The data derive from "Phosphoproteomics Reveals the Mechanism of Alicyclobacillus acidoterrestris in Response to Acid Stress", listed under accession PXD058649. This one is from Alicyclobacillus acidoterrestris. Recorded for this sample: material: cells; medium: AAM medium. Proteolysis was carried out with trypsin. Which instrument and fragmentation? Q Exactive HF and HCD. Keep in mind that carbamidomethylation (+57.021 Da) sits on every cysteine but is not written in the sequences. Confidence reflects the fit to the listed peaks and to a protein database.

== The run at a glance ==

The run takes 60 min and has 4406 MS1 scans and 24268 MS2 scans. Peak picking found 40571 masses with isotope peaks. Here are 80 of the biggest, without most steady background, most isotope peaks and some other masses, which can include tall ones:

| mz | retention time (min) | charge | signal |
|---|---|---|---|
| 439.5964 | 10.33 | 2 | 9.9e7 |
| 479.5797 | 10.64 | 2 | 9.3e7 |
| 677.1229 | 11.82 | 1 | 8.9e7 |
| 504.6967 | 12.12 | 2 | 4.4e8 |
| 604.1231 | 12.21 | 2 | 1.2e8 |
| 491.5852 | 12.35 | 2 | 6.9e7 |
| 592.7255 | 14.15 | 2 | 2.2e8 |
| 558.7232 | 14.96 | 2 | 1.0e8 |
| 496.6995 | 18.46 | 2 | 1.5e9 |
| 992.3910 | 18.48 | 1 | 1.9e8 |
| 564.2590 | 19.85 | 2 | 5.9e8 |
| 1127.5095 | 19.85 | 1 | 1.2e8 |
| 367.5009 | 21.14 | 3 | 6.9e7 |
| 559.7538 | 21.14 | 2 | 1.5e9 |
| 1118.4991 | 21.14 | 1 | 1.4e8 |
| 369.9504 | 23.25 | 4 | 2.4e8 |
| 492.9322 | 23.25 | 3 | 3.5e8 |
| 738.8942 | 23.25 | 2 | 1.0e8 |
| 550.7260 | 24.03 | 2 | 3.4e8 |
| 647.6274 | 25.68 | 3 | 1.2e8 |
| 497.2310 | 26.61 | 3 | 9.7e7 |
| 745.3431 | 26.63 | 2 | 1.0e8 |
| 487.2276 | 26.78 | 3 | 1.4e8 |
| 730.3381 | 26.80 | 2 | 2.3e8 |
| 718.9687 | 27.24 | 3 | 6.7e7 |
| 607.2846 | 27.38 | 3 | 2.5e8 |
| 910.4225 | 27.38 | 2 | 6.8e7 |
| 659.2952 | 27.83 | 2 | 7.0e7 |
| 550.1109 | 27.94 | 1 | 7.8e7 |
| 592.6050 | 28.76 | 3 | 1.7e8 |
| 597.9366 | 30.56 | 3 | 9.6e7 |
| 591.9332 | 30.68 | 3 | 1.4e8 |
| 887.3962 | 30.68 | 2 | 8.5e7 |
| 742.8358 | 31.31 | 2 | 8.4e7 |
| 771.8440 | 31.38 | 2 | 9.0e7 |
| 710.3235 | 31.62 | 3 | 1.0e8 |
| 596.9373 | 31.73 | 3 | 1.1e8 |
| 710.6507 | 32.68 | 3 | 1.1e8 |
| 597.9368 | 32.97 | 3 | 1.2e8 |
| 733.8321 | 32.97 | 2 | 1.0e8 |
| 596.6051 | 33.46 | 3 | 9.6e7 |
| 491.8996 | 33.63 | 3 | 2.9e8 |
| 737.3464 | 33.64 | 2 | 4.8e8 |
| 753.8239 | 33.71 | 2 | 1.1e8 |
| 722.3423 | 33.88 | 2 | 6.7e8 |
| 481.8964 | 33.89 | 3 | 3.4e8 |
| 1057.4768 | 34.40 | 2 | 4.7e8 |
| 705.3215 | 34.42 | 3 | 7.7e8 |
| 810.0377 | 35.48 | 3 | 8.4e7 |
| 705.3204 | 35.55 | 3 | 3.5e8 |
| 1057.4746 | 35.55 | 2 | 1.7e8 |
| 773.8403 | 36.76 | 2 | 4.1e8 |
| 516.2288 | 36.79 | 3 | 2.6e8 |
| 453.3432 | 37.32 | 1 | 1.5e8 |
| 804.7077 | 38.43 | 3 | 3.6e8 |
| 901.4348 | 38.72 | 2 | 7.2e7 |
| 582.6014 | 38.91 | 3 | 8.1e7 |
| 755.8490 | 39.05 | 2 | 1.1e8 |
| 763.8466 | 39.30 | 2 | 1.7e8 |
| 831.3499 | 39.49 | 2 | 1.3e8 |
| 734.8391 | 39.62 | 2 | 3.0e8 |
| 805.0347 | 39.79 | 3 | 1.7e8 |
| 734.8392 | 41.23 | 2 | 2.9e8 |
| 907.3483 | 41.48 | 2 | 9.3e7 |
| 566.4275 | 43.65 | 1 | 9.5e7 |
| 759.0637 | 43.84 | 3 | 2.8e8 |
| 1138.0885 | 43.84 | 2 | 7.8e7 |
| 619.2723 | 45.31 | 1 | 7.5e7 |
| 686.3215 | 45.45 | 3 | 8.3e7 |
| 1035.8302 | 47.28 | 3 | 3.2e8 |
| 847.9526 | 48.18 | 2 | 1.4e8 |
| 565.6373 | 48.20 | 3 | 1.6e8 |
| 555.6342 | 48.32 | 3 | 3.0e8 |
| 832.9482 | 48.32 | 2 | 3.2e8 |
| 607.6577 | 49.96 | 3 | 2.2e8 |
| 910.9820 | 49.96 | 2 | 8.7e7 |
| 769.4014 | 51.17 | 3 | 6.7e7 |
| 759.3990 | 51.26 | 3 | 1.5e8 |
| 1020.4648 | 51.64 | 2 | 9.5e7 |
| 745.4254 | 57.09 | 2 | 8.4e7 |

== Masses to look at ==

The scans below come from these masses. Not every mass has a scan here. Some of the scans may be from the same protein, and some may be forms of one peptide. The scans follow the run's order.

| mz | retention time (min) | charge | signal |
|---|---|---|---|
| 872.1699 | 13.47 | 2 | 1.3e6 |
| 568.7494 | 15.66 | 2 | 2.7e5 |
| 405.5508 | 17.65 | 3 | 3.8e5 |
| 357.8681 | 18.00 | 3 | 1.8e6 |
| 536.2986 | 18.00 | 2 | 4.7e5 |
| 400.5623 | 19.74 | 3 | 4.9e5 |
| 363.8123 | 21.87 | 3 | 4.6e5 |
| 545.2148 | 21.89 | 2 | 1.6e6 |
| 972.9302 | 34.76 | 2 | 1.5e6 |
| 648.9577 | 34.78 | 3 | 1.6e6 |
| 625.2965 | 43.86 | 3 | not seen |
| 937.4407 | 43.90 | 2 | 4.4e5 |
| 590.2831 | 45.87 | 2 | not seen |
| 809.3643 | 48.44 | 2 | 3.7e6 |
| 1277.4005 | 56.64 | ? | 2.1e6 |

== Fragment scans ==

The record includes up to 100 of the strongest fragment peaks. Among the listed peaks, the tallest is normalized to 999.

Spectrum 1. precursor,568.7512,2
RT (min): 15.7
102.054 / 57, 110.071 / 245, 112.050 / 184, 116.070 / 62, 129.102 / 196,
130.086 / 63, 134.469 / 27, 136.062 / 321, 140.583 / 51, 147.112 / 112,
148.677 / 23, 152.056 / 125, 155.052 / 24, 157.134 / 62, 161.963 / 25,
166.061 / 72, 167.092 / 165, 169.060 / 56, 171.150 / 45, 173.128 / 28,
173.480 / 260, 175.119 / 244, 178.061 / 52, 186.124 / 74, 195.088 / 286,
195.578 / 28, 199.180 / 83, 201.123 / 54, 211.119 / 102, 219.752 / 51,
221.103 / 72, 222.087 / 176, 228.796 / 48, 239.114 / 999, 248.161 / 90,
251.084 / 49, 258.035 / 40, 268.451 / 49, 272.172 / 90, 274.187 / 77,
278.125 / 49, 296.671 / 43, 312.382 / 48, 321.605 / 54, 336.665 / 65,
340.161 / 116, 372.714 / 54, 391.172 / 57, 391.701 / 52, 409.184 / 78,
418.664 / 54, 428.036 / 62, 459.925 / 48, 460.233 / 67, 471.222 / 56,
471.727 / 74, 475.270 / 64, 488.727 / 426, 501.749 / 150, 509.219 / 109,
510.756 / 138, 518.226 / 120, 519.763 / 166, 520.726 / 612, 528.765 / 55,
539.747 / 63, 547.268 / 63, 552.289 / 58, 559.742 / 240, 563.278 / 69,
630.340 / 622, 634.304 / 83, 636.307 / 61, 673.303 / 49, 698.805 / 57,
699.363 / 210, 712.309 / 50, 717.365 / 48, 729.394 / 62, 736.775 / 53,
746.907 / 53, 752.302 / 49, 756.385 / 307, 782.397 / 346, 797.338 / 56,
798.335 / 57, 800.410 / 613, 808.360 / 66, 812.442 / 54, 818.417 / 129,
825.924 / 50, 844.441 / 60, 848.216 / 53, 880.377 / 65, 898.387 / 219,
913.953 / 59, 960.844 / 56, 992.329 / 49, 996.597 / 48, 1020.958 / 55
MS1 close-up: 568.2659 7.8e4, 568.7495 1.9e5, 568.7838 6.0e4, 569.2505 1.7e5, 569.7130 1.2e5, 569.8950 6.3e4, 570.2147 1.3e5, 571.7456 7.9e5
Proposed sequence: THTS(ph)PMQVR
Confidence: high, 99%
Also possible: none in contention
Annotation: 110.071 imm. H, 175.119 y1, 211.119 a2, 221.103 b2-H2O, 239.114 b2, 274.187 y2, 340.161 b3, 409.184 b4-H3PO4, 509.219 y8-H2O^2, 518.226 y8^2, 519.763 prec-H3PO4^2, 559.742 prec-H2O^2, 630.340 y5, 699.363 y6-H3PO4, 797.338 y6, 798.335 y6 M+1, 800.410 y7-H3PO4, 880.377 y7-H2O, 898.387 y7

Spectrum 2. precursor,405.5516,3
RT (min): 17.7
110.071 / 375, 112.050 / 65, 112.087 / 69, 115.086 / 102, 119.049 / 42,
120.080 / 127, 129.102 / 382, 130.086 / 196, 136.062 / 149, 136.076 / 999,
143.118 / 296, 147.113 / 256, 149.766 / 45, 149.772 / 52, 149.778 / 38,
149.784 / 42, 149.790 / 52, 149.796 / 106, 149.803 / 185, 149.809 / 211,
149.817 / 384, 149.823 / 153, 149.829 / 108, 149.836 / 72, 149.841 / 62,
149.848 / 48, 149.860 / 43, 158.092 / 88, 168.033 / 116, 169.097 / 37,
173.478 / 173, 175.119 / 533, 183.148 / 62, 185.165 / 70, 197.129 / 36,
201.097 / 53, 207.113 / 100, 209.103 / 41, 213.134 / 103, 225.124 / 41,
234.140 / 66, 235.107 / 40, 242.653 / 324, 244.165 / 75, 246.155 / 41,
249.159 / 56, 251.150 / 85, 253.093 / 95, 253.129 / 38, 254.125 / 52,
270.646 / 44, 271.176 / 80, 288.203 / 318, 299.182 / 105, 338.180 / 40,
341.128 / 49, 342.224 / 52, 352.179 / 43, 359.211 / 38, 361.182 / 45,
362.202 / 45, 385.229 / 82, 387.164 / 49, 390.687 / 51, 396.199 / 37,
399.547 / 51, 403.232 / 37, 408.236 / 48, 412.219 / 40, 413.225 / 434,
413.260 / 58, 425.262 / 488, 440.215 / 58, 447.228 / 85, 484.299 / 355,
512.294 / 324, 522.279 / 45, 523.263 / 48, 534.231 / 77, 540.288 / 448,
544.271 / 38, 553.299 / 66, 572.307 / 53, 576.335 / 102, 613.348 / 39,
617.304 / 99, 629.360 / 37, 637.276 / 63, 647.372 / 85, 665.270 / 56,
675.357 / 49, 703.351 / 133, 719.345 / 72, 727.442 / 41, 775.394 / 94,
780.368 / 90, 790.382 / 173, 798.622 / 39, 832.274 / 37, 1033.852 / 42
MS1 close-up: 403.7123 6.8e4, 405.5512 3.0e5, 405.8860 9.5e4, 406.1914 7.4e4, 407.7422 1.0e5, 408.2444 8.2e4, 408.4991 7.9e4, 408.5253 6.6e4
Proposed sequence: AARNVYDHLR
Confidence: high, 99%
Also possible: none in contention
Annotation: 110.071 imm. H, 112.087 imm. R-NH3, 115.086 a2, 136.076 imm. Y, 158.092 y1-NH3, 175.119 y1, 213.134 y3^2, 251.150 HL internal, 253.093 DH internal, 270.646 y4^2, 271.176 y2-NH3, 288.203 y2, 299.182 b3, 338.180 b6^2, 352.179 y5^2, 385.229 a4, 396.199 b4-NH3, 399.547 prec-H2O^3, 408.236 y3-NH3, 413.225 b4, 425.262 y3, 484.299 a5, 512.294 b5, 522.279 y4-H2O, 523.263 y4-NH3, 540.288 y4, 572.307 y9^2, 675.357 b6, 703.351 y5, 790.382 b7

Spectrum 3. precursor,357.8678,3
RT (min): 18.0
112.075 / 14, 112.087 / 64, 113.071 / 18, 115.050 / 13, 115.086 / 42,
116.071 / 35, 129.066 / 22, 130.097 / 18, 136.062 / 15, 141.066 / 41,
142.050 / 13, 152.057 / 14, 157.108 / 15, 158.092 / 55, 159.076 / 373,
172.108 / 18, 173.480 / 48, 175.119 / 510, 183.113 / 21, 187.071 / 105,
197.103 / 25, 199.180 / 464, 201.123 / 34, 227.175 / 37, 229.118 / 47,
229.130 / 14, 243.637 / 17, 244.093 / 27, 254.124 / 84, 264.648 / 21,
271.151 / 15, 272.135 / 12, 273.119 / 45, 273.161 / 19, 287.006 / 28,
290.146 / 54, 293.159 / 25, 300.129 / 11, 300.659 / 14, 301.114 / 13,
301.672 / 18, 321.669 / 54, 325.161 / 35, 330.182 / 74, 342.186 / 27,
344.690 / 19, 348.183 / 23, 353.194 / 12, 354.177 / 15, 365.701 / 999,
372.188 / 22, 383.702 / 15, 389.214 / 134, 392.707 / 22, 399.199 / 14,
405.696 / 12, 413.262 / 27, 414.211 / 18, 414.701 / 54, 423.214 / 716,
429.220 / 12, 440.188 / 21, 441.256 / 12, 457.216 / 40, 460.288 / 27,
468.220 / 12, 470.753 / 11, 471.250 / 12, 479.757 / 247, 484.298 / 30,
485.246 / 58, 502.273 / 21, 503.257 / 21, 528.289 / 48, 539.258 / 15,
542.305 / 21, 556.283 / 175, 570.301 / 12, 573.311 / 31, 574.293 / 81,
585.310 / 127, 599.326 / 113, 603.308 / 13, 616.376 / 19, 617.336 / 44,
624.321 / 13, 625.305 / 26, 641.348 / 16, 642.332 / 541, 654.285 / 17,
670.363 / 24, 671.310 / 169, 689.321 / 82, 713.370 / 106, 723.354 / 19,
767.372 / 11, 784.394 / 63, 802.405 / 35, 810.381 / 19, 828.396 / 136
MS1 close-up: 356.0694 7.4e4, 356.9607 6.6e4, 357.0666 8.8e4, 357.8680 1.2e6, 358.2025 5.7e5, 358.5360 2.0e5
Proposed sequence: LIDAGGRVDR
Confidence: high, 99%
Also possible: none in contention
Annotation: 112.087 imm. R-NH3, 115.050 GG internal, 129.066 AG internal, 157.108 y1-H2O, 158.092 y1-NH3, 159.076 DA-CO internal, 175.119 y1, 187.071 DA internal, 199.180 a2, 201.123 ID-CO internal, 227.175 b2, 229.118 ID internal, 244.093 DAG internal, 264.648 y4-NH3^2, 271.151 GGR internal, 272.135 y2-H2O, 273.119 y2-NH3, 273.161 y4^2, 290.146 y2, 293.159 y5-NH3^2, 301.114 DAGG internal, 301.672 y5^2, 321.669 y6-NH3^2, 330.182 y6^2, 342.186 AGGR internal, 365.701 y7^2, 372.188 y3-NH3, 389.214 y3, 414.211 y8-H2O^2, 414.701 y8-NH3^2, 423.214 y8^2, 470.753 y9-H2O^2, 471.250 y9-H2O^2 M+1, 479.757 y9^2, 528.289 y4-NH3, 585.310 y5-NH3, 641.348 y6-H2O, 642.332 y6-NH3, 713.370 y7-NH3, 828.396 y8-NH3

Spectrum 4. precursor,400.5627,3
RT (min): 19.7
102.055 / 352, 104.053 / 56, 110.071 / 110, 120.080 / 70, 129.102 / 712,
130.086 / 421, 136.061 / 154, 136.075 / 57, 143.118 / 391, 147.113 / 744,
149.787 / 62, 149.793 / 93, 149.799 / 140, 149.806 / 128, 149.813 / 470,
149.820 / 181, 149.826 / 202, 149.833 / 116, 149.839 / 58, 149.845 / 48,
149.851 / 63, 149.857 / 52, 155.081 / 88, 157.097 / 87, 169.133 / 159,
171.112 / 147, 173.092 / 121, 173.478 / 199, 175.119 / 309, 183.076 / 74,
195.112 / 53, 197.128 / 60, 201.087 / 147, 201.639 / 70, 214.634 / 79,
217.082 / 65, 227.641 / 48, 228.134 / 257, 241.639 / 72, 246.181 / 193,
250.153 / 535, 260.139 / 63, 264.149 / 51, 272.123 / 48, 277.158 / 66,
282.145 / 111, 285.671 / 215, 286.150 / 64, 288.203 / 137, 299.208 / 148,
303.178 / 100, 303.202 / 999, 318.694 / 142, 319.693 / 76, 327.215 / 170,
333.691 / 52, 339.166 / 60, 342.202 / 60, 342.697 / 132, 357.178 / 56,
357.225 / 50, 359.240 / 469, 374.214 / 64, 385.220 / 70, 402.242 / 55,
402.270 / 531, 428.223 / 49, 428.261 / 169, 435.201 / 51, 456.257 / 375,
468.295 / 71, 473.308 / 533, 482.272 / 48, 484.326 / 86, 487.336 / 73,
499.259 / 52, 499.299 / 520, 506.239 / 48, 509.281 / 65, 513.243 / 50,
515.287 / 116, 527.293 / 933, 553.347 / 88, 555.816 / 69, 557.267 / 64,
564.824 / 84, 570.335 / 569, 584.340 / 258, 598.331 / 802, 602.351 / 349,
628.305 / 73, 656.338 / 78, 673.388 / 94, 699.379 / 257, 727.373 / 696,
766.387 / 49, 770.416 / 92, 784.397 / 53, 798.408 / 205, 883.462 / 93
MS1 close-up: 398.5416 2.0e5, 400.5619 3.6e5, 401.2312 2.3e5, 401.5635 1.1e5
Proposed sequence: AVREAAEAVGVK
Confidence: high, 99%
Also possible: none in contention
Annotation: 102.055 imm. E, 129.102 y1-H2O, 130.086 y1-NH3, 143.118 a2, 147.113 y1, 157.097 VG internal, 171.112 b2, 173.092 EA-CO internal, 183.076 EA-H2O internal, 201.087 EA internal, 201.639 y4^2, 228.134 AVG internal, 246.181 y2, 264.149 b5^2, 272.123 EAA internal, 286.150 RE internal, 303.202 y3, 327.215 b3, 357.178 EAVG internal, 385.220 VRE internal, 402.270 y4, 428.223 REAA internal, 428.261 a4, 456.257 b4, 473.308 y5, 499.299 a5, 509.281 b5-H2O, 515.287 y10^2, 527.293 b5, 555.816 y11-H2O^2, 564.824 y11^2, 570.335 a6, 584.340 y6-H2O, 598.331 b6, 602.351 y6, 673.388 y7, 699.379 a7, 727.373 b7, 770.416 a8, 798.408 b8

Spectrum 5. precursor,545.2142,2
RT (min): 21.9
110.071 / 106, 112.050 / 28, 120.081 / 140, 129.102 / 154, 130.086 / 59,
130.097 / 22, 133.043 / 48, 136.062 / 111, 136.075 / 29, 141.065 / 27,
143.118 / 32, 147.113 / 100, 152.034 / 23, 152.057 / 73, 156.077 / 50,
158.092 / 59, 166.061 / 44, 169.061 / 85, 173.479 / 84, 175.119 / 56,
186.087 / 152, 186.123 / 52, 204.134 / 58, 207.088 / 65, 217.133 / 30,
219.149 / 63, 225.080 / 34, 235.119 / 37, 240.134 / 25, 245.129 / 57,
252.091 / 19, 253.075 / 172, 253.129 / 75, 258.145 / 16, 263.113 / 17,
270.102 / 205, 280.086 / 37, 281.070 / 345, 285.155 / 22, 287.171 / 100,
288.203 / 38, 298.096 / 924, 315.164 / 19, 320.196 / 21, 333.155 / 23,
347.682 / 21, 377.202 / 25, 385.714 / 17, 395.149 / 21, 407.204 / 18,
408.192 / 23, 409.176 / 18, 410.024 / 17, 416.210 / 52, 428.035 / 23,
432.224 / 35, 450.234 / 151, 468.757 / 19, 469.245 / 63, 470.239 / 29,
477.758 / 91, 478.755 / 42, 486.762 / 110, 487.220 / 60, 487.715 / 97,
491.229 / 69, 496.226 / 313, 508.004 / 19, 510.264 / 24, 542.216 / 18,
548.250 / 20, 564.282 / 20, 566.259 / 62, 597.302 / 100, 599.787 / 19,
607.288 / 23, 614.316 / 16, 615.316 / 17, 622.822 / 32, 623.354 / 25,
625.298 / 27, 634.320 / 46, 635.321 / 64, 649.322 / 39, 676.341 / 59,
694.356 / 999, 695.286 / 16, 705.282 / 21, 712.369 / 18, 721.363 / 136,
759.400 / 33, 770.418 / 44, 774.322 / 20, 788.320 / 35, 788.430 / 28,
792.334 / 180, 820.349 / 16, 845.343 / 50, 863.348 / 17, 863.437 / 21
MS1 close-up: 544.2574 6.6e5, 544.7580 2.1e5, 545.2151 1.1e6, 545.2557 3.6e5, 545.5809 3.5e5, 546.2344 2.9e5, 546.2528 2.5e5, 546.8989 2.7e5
Proposed sequence: CHPFYT(ph)GK
Confidence: high, 99%
Also possible: none in contention
Annotation: 110.071 imm. H, 120.081 imm. F, 129.102 y1-H2O, 130.086 y1-NH3, 133.043 a1, 136.075 imm. Y, 147.113 y1, 186.123 y2-H2O, 204.134 y2, 217.133 PF-CO internal, 235.119 HP internal, 245.129 PF internal, 270.102 a2, 280.086 b2-H2O, 287.171 y3-H3PO4, 298.096 b2, 347.682 y6-H3PO4^2, 395.149 b3, 408.192 PFY internal, 416.210 y7-H3PO4^2, 450.234 y4-H3PO4, 496.226 prec-H3PO4^2, 542.216 b4, 597.302 y5-H3PO4, 694.356 y6-H3PO4, 695.286 y5, 705.282 b5, 774.322 y6-H2O, 788.320 b6-H3PO4, 792.334 y6, 845.343 b7-H3PO4

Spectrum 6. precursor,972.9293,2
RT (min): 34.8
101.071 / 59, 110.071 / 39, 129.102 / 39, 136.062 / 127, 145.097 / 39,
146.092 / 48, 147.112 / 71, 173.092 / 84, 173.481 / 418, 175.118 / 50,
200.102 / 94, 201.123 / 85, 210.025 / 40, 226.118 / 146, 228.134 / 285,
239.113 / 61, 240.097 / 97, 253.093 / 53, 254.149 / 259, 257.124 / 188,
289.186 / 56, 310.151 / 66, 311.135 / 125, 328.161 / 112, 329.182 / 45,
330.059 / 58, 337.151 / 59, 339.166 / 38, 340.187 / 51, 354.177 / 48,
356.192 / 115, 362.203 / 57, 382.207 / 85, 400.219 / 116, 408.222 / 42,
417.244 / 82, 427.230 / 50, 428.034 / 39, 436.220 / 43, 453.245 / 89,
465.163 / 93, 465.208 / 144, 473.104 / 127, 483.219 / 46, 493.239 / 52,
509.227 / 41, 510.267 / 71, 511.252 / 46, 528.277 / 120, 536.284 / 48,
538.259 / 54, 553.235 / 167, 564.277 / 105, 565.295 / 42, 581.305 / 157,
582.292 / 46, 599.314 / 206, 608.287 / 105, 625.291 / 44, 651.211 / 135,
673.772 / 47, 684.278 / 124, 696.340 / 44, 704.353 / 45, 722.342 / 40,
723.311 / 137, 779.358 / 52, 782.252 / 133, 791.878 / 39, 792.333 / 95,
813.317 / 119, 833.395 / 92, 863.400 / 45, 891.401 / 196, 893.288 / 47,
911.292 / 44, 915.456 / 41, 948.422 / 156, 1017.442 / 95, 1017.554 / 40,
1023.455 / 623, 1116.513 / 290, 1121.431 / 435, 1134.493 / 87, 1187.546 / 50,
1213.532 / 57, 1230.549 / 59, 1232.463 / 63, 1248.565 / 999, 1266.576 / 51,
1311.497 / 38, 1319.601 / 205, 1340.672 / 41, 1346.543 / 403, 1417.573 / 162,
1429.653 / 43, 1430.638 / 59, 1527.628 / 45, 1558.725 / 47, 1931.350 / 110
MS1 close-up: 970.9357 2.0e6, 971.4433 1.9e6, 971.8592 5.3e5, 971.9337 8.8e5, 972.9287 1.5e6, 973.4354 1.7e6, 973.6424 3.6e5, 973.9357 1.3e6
Proposed sequence: ATVQQAPQPIEMHDS(ph)VGG
Confidence: fairly high, 90%
Also possible: none in contention
Annotation: 101.071 imm. Q, 110.071 imm. H, 145.097 a2, 173.092 b2, 200.102 QA internal, 201.123 TV internal, 226.118 PQ internal, 228.134 VQ internal, 253.093 HD internal, 254.149 b3-H2O, 257.124 QQ internal, 328.161 QQA internal, 329.182 TVQ internal, 340.187 PIE internal, 356.192 VQQ internal, 382.207 b4-H2O, 400.219 b4, 427.230 VQQA internal, 510.267 b5-H2O, 511.252 b5-NH3, 528.277 b5, 553.235 y6-H3PO4, 565.295 PQPIE internal, 581.305 b6-H2O, 582.292 b6-NH3, 599.314 b6, 608.287 PIEMH internal, 651.211 y6, 673.772 y12^2, 684.278 y7-H3PO4, 696.340 PQPIEM internal, 723.311 PIEMHD internal, 782.252 y7, 813.317 y8-H3PO4, 893.288 y8-H2O, 911.292 y8, 1023.455 y10-H3PO4, 1121.431 y10, 1232.463 y11-NH3, 1248.565 y12-H3PO4, 1319.601 y13-H3PO4, 1346.543 y12, 1417.573 y13, 1527.628 y14-H2O

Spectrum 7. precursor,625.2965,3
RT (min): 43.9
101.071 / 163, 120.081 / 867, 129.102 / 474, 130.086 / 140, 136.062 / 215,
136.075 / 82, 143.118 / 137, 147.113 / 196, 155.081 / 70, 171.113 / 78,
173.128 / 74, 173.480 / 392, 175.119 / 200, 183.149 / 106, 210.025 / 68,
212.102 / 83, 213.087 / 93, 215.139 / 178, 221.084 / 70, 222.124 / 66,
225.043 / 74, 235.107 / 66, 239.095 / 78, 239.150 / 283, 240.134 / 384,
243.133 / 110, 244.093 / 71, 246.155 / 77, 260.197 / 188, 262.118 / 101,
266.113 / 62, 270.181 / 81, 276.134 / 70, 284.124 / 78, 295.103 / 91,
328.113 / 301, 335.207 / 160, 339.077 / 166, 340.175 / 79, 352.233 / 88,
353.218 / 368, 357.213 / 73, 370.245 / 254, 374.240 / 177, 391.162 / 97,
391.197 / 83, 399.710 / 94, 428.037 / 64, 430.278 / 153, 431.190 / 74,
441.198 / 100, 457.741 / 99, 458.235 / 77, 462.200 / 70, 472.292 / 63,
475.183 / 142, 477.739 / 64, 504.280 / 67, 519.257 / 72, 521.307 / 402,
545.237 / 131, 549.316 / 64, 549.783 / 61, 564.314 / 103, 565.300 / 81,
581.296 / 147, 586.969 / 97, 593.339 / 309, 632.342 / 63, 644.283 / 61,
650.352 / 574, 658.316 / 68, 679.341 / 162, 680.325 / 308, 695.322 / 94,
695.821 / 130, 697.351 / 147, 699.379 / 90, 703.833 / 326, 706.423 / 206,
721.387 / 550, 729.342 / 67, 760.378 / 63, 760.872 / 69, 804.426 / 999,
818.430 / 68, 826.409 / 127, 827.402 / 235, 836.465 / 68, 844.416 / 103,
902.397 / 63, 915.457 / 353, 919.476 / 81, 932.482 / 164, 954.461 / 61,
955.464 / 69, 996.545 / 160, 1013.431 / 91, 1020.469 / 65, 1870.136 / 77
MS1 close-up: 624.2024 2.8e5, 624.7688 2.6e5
Proposed sequence: QKLPDDFQT(ph)AEFNLK
Confidence: high, 99%
Also possible: none in contention
Annotation: 101.071 a1, 120.081 b2-H2O^2, 129.102 y1-H2O, 130.086 y1-NH3, 147.113 y1, 213.087 PD internal, 239.150 b2-H2O, 240.134 b2-NH3, 260.197 y2, 262.118 FN internal, 276.134 FQ internal, 328.113 PDD internal, 340.175 b6-H2O^2, 352.233 b3-H2O, 353.218 b3-NH3, 357.213 y3-NH3, 370.245 b3, 374.240 y3, 391.162 DFQ internal, 441.198 LPDD internal, 462.200 AEFN internal, 475.183 PDDF internal, 477.739 b8-H2O^2, 504.280 y4-NH3, 521.307 y4, 564.314 b5-H2O, 565.300 b5-NH3, 632.342 y5-H2O, 650.352 y5, 679.341 b6-H2O, 680.325 b6-NH3, 697.351 b6, 703.833 y12-H3PO4^2, 721.387 y6, 760.378 y13-H3PO4^2, 760.872 y13-H3PO4^2 M+1, 804.426 y7-H3PO4, 826.409 b7-H2O, 844.416 b7, 902.397 y7, 932.482 y8-H3PO4, 954.461 b8-H2O, 955.464 b8-H2O M+1, 1013.431 y8-NH3

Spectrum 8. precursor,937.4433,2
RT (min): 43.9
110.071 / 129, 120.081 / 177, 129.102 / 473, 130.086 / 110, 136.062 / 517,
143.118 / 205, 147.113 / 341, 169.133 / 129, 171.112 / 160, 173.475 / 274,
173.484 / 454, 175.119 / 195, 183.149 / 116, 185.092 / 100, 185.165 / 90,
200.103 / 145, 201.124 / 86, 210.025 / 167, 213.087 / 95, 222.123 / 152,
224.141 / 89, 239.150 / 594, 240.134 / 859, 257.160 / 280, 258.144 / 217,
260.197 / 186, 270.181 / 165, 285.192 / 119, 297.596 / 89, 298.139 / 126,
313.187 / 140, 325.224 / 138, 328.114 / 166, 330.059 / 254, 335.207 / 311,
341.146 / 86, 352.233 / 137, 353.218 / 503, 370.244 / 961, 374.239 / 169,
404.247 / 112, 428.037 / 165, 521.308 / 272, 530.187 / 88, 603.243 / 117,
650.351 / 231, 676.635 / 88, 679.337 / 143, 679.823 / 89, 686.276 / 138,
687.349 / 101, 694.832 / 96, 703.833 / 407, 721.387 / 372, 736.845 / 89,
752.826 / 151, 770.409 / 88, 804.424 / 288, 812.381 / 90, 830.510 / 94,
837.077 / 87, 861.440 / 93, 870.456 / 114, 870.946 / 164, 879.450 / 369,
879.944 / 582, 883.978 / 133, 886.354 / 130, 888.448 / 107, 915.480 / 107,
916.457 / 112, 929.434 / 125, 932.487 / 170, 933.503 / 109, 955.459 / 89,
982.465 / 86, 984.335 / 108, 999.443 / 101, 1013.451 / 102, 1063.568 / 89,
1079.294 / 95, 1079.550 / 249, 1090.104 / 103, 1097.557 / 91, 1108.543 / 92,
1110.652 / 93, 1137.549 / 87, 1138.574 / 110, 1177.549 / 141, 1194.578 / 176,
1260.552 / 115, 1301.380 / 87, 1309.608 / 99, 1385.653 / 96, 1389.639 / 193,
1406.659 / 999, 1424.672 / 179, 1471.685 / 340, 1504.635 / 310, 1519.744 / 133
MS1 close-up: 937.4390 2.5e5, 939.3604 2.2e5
Same neutral mass as scan 7, at another charge and at about the same time. The peaks in common include that scan's b3, y1, y2, y3, y4, y5 and y6.
Proposed sequence: QKLPDDFQT(ph)AEFNLK
Confidence: high, 99%
Also possible: none in contention
Annotation: 120.081 imm. F, 129.102 y1-H2O, 130.086 y1-NH3, 147.113 y1, 185.092 PD-CO internal, 213.087 PD internal, 239.150 b2-H2O, 240.134 b2-NH3, 257.160 b2, 260.197 y2, 328.114 PDD internal, 352.233 b3-H2O, 353.218 b3-NH3, 370.244 b3, 374.239 y3, 521.308 y4, 603.243 PDDFQ internal, 650.351 y5, 679.337 b6-H2O, 703.833 y12-H3PO4^2, 721.387 y6, 752.826 y12^2, 804.424 y7-H3PO4, 888.448 prec-H3PO4^2, 932.487 y8-H3PO4, 955.459 b8-NH3, 1079.550 y9-H3PO4, 1194.578 y10-H3PO4, 1309.608 y11-H3PO4, 1406.659 y12-H3PO4, 1504.635 y12, 1519.744 y13-H3PO4

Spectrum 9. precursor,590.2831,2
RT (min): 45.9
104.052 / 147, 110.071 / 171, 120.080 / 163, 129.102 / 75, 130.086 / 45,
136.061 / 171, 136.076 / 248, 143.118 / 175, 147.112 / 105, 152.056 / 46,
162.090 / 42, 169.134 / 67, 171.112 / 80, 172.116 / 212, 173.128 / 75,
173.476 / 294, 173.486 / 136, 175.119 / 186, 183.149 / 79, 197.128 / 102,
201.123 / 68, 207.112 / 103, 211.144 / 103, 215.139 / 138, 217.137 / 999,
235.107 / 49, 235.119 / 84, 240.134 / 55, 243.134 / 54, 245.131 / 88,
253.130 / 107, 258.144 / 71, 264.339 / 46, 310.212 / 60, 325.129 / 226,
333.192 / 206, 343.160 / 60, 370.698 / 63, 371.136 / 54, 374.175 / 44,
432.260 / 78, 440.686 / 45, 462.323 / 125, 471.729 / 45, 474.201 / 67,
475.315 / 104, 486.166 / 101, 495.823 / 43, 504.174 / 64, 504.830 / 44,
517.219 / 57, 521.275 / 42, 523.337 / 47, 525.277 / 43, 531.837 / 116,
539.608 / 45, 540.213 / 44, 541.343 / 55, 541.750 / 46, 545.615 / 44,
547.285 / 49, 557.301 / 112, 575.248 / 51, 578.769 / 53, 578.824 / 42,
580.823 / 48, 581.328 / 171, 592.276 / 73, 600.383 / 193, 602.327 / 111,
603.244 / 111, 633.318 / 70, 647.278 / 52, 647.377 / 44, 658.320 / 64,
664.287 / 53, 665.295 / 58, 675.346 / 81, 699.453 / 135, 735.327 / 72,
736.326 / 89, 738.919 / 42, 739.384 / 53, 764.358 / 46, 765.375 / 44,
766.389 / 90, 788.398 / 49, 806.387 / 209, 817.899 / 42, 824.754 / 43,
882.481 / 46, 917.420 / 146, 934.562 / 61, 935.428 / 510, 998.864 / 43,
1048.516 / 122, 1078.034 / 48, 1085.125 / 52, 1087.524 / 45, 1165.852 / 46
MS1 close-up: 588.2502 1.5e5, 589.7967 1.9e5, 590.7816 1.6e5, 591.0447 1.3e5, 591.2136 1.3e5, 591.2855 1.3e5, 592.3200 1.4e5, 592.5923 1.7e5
Proposed sequence: MIEMQDVWK
Confidence: high, 99%
Also possible: none in contention
Annotation: 104.052 imm. M, 129.102 y1-H2O, 130.086 y1-NH3, 147.112 y1, 217.137 a2, 245.131 b2, 333.192 y2, 343.160 QDV internal, 374.175 b3, 432.260 y3, 474.201 MQDV internal, 504.174 EMQD internal, 547.285 y4, 658.320 y5-NH3, 675.346 y5, 806.387 y6, 917.420 y7-H2O, 935.428 y7, 1048.516 y8

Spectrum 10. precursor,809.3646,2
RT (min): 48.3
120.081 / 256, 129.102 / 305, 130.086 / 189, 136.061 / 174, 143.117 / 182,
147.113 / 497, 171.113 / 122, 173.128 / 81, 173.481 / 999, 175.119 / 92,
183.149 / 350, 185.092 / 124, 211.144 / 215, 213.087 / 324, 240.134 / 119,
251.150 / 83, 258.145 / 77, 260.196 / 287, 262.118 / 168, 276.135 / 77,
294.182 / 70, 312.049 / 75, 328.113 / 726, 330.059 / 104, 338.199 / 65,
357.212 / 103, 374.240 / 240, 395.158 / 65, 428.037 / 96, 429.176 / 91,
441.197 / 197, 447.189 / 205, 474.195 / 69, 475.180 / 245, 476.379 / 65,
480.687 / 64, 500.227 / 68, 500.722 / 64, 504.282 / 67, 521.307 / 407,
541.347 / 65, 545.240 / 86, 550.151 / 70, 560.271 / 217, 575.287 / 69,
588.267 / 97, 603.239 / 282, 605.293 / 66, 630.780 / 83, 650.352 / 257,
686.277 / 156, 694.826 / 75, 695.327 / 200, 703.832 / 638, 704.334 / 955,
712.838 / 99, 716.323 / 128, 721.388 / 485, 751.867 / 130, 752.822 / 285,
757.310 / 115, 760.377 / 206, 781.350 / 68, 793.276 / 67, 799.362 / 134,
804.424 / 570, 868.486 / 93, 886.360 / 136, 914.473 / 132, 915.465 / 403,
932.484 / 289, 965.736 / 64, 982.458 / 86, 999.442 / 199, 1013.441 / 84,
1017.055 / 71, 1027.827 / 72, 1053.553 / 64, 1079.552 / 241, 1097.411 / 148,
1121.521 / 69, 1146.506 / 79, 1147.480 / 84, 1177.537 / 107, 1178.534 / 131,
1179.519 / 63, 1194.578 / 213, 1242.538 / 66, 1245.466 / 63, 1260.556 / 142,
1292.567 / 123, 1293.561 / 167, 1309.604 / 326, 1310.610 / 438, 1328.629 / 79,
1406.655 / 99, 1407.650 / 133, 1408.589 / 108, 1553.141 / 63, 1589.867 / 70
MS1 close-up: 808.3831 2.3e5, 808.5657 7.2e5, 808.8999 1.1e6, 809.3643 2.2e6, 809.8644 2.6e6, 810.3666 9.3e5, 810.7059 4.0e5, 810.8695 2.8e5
Relative to scan 7, this peptide measures about 256.15 Da lighter. Shared peaks include scan 7's y1, y2, y3, y4, y5 and y6. Shifted by that mass: that scan's b6 to 441.197 (b4 here), b7 to 588.267 (b5 here).
Proposed sequence: LPDDFQT(ph)AEFNLK
Confidence: high, 99%
Also possible: none in contention
Annotation: 120.081 imm. F, 129.102 y1-H2O, 130.086 y1-NH3, 147.113 y1, 183.149 a2, 185.092 PD-CO internal, 211.144 b2, 213.087 PD internal, 260.196 y2, 262.118 FN internal, 276.135 FQ internal, 328.113 PDD internal, 357.212 y3-NH3, 374.240 y3, 441.197 b4, 475.180 PDDF internal, 504.282 y4-NH3, 521.307 y4, 560.271 a5, 588.267 b5, 603.239 PDDFQ internal, 650.352 y5, 703.832 y12-H3PO4^2, 704.334 y12-H3PO4^2 M+1, 716.323 b6, 721.388 y6, 752.822 y12^2, 760.377 prec-H3PO4^2, 799.362 b7-H3PO4, 804.424 y7-H3PO4, 932.484 y8-H3PO4, 999.442 b9-H3PO4, 1013.441 y8-NH3, 1079.552 y9-H3PO4, 1097.411 b9, 1146.506 b10-H3PO4, 1177.537 y9, 1178.534 y9 M+1, 1194.578 y10-H3PO4, 1260.556 b11-H3PO4, 1292.567 y10, 1293.561 y10 M+1, 1309.604 y11-H3PO4, 1310.610 y11-H3PO4 M+1, 1406.655 y12-H3PO4, 1407.650 y12-H3PO4 M+1

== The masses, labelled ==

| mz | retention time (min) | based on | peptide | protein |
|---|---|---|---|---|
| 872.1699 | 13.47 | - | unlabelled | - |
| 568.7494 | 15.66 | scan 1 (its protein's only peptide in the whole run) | THTS(ph)PMQVR | pheS (rests on one peptide) |
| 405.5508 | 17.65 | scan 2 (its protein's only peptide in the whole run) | AARNVYDHLR | Uncharacterized protein (T0BXR4) (rests on one peptide) |
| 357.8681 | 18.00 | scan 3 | LIDAGGRVDR | rpmE |
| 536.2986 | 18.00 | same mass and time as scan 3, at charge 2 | LIDAGGRVDR | rpmE |
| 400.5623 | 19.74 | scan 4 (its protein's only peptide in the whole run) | AVREAAEAVGVK | mreB (rests on one peptide) |
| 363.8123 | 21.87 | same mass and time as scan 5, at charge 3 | CHPFYT(ph)GK | rpmE |
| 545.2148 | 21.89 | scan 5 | CHPFYT(ph)GK | rpmE |
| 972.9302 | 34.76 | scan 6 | ATVQQAPQPIEMHDS(ph)VGG | secA |
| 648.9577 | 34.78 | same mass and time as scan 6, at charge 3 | ATVQQAPQPIEMHDS(ph)VGG | secA |
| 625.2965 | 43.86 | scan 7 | QKLPDDFQT(ph)AEFNLK | accD |
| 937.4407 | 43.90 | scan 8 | QKLPDDFQT(ph)AEFNLK | accD |
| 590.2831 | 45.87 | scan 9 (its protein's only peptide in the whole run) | MIEMQDVWK | ftsE (rests on one peptide) |
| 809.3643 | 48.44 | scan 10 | LPDDFQT(ph)AEFNLK | accD |
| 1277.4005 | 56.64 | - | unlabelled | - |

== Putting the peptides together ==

- Scans 3 and 5: 2 peptides of Large ribosomal subunit protein bL31 (rpmE, A0A9E7CYV0). These scans cover residues 39-46 and 49-58 of its 68 residues.
- Scans 7, 8 and 10: 2 peptides of Acetyl-coenzyme A carboxylase carboxyl transferase subunit beta (accD, T0C4J9). These scans cover residues 251-265 of its 298 residues.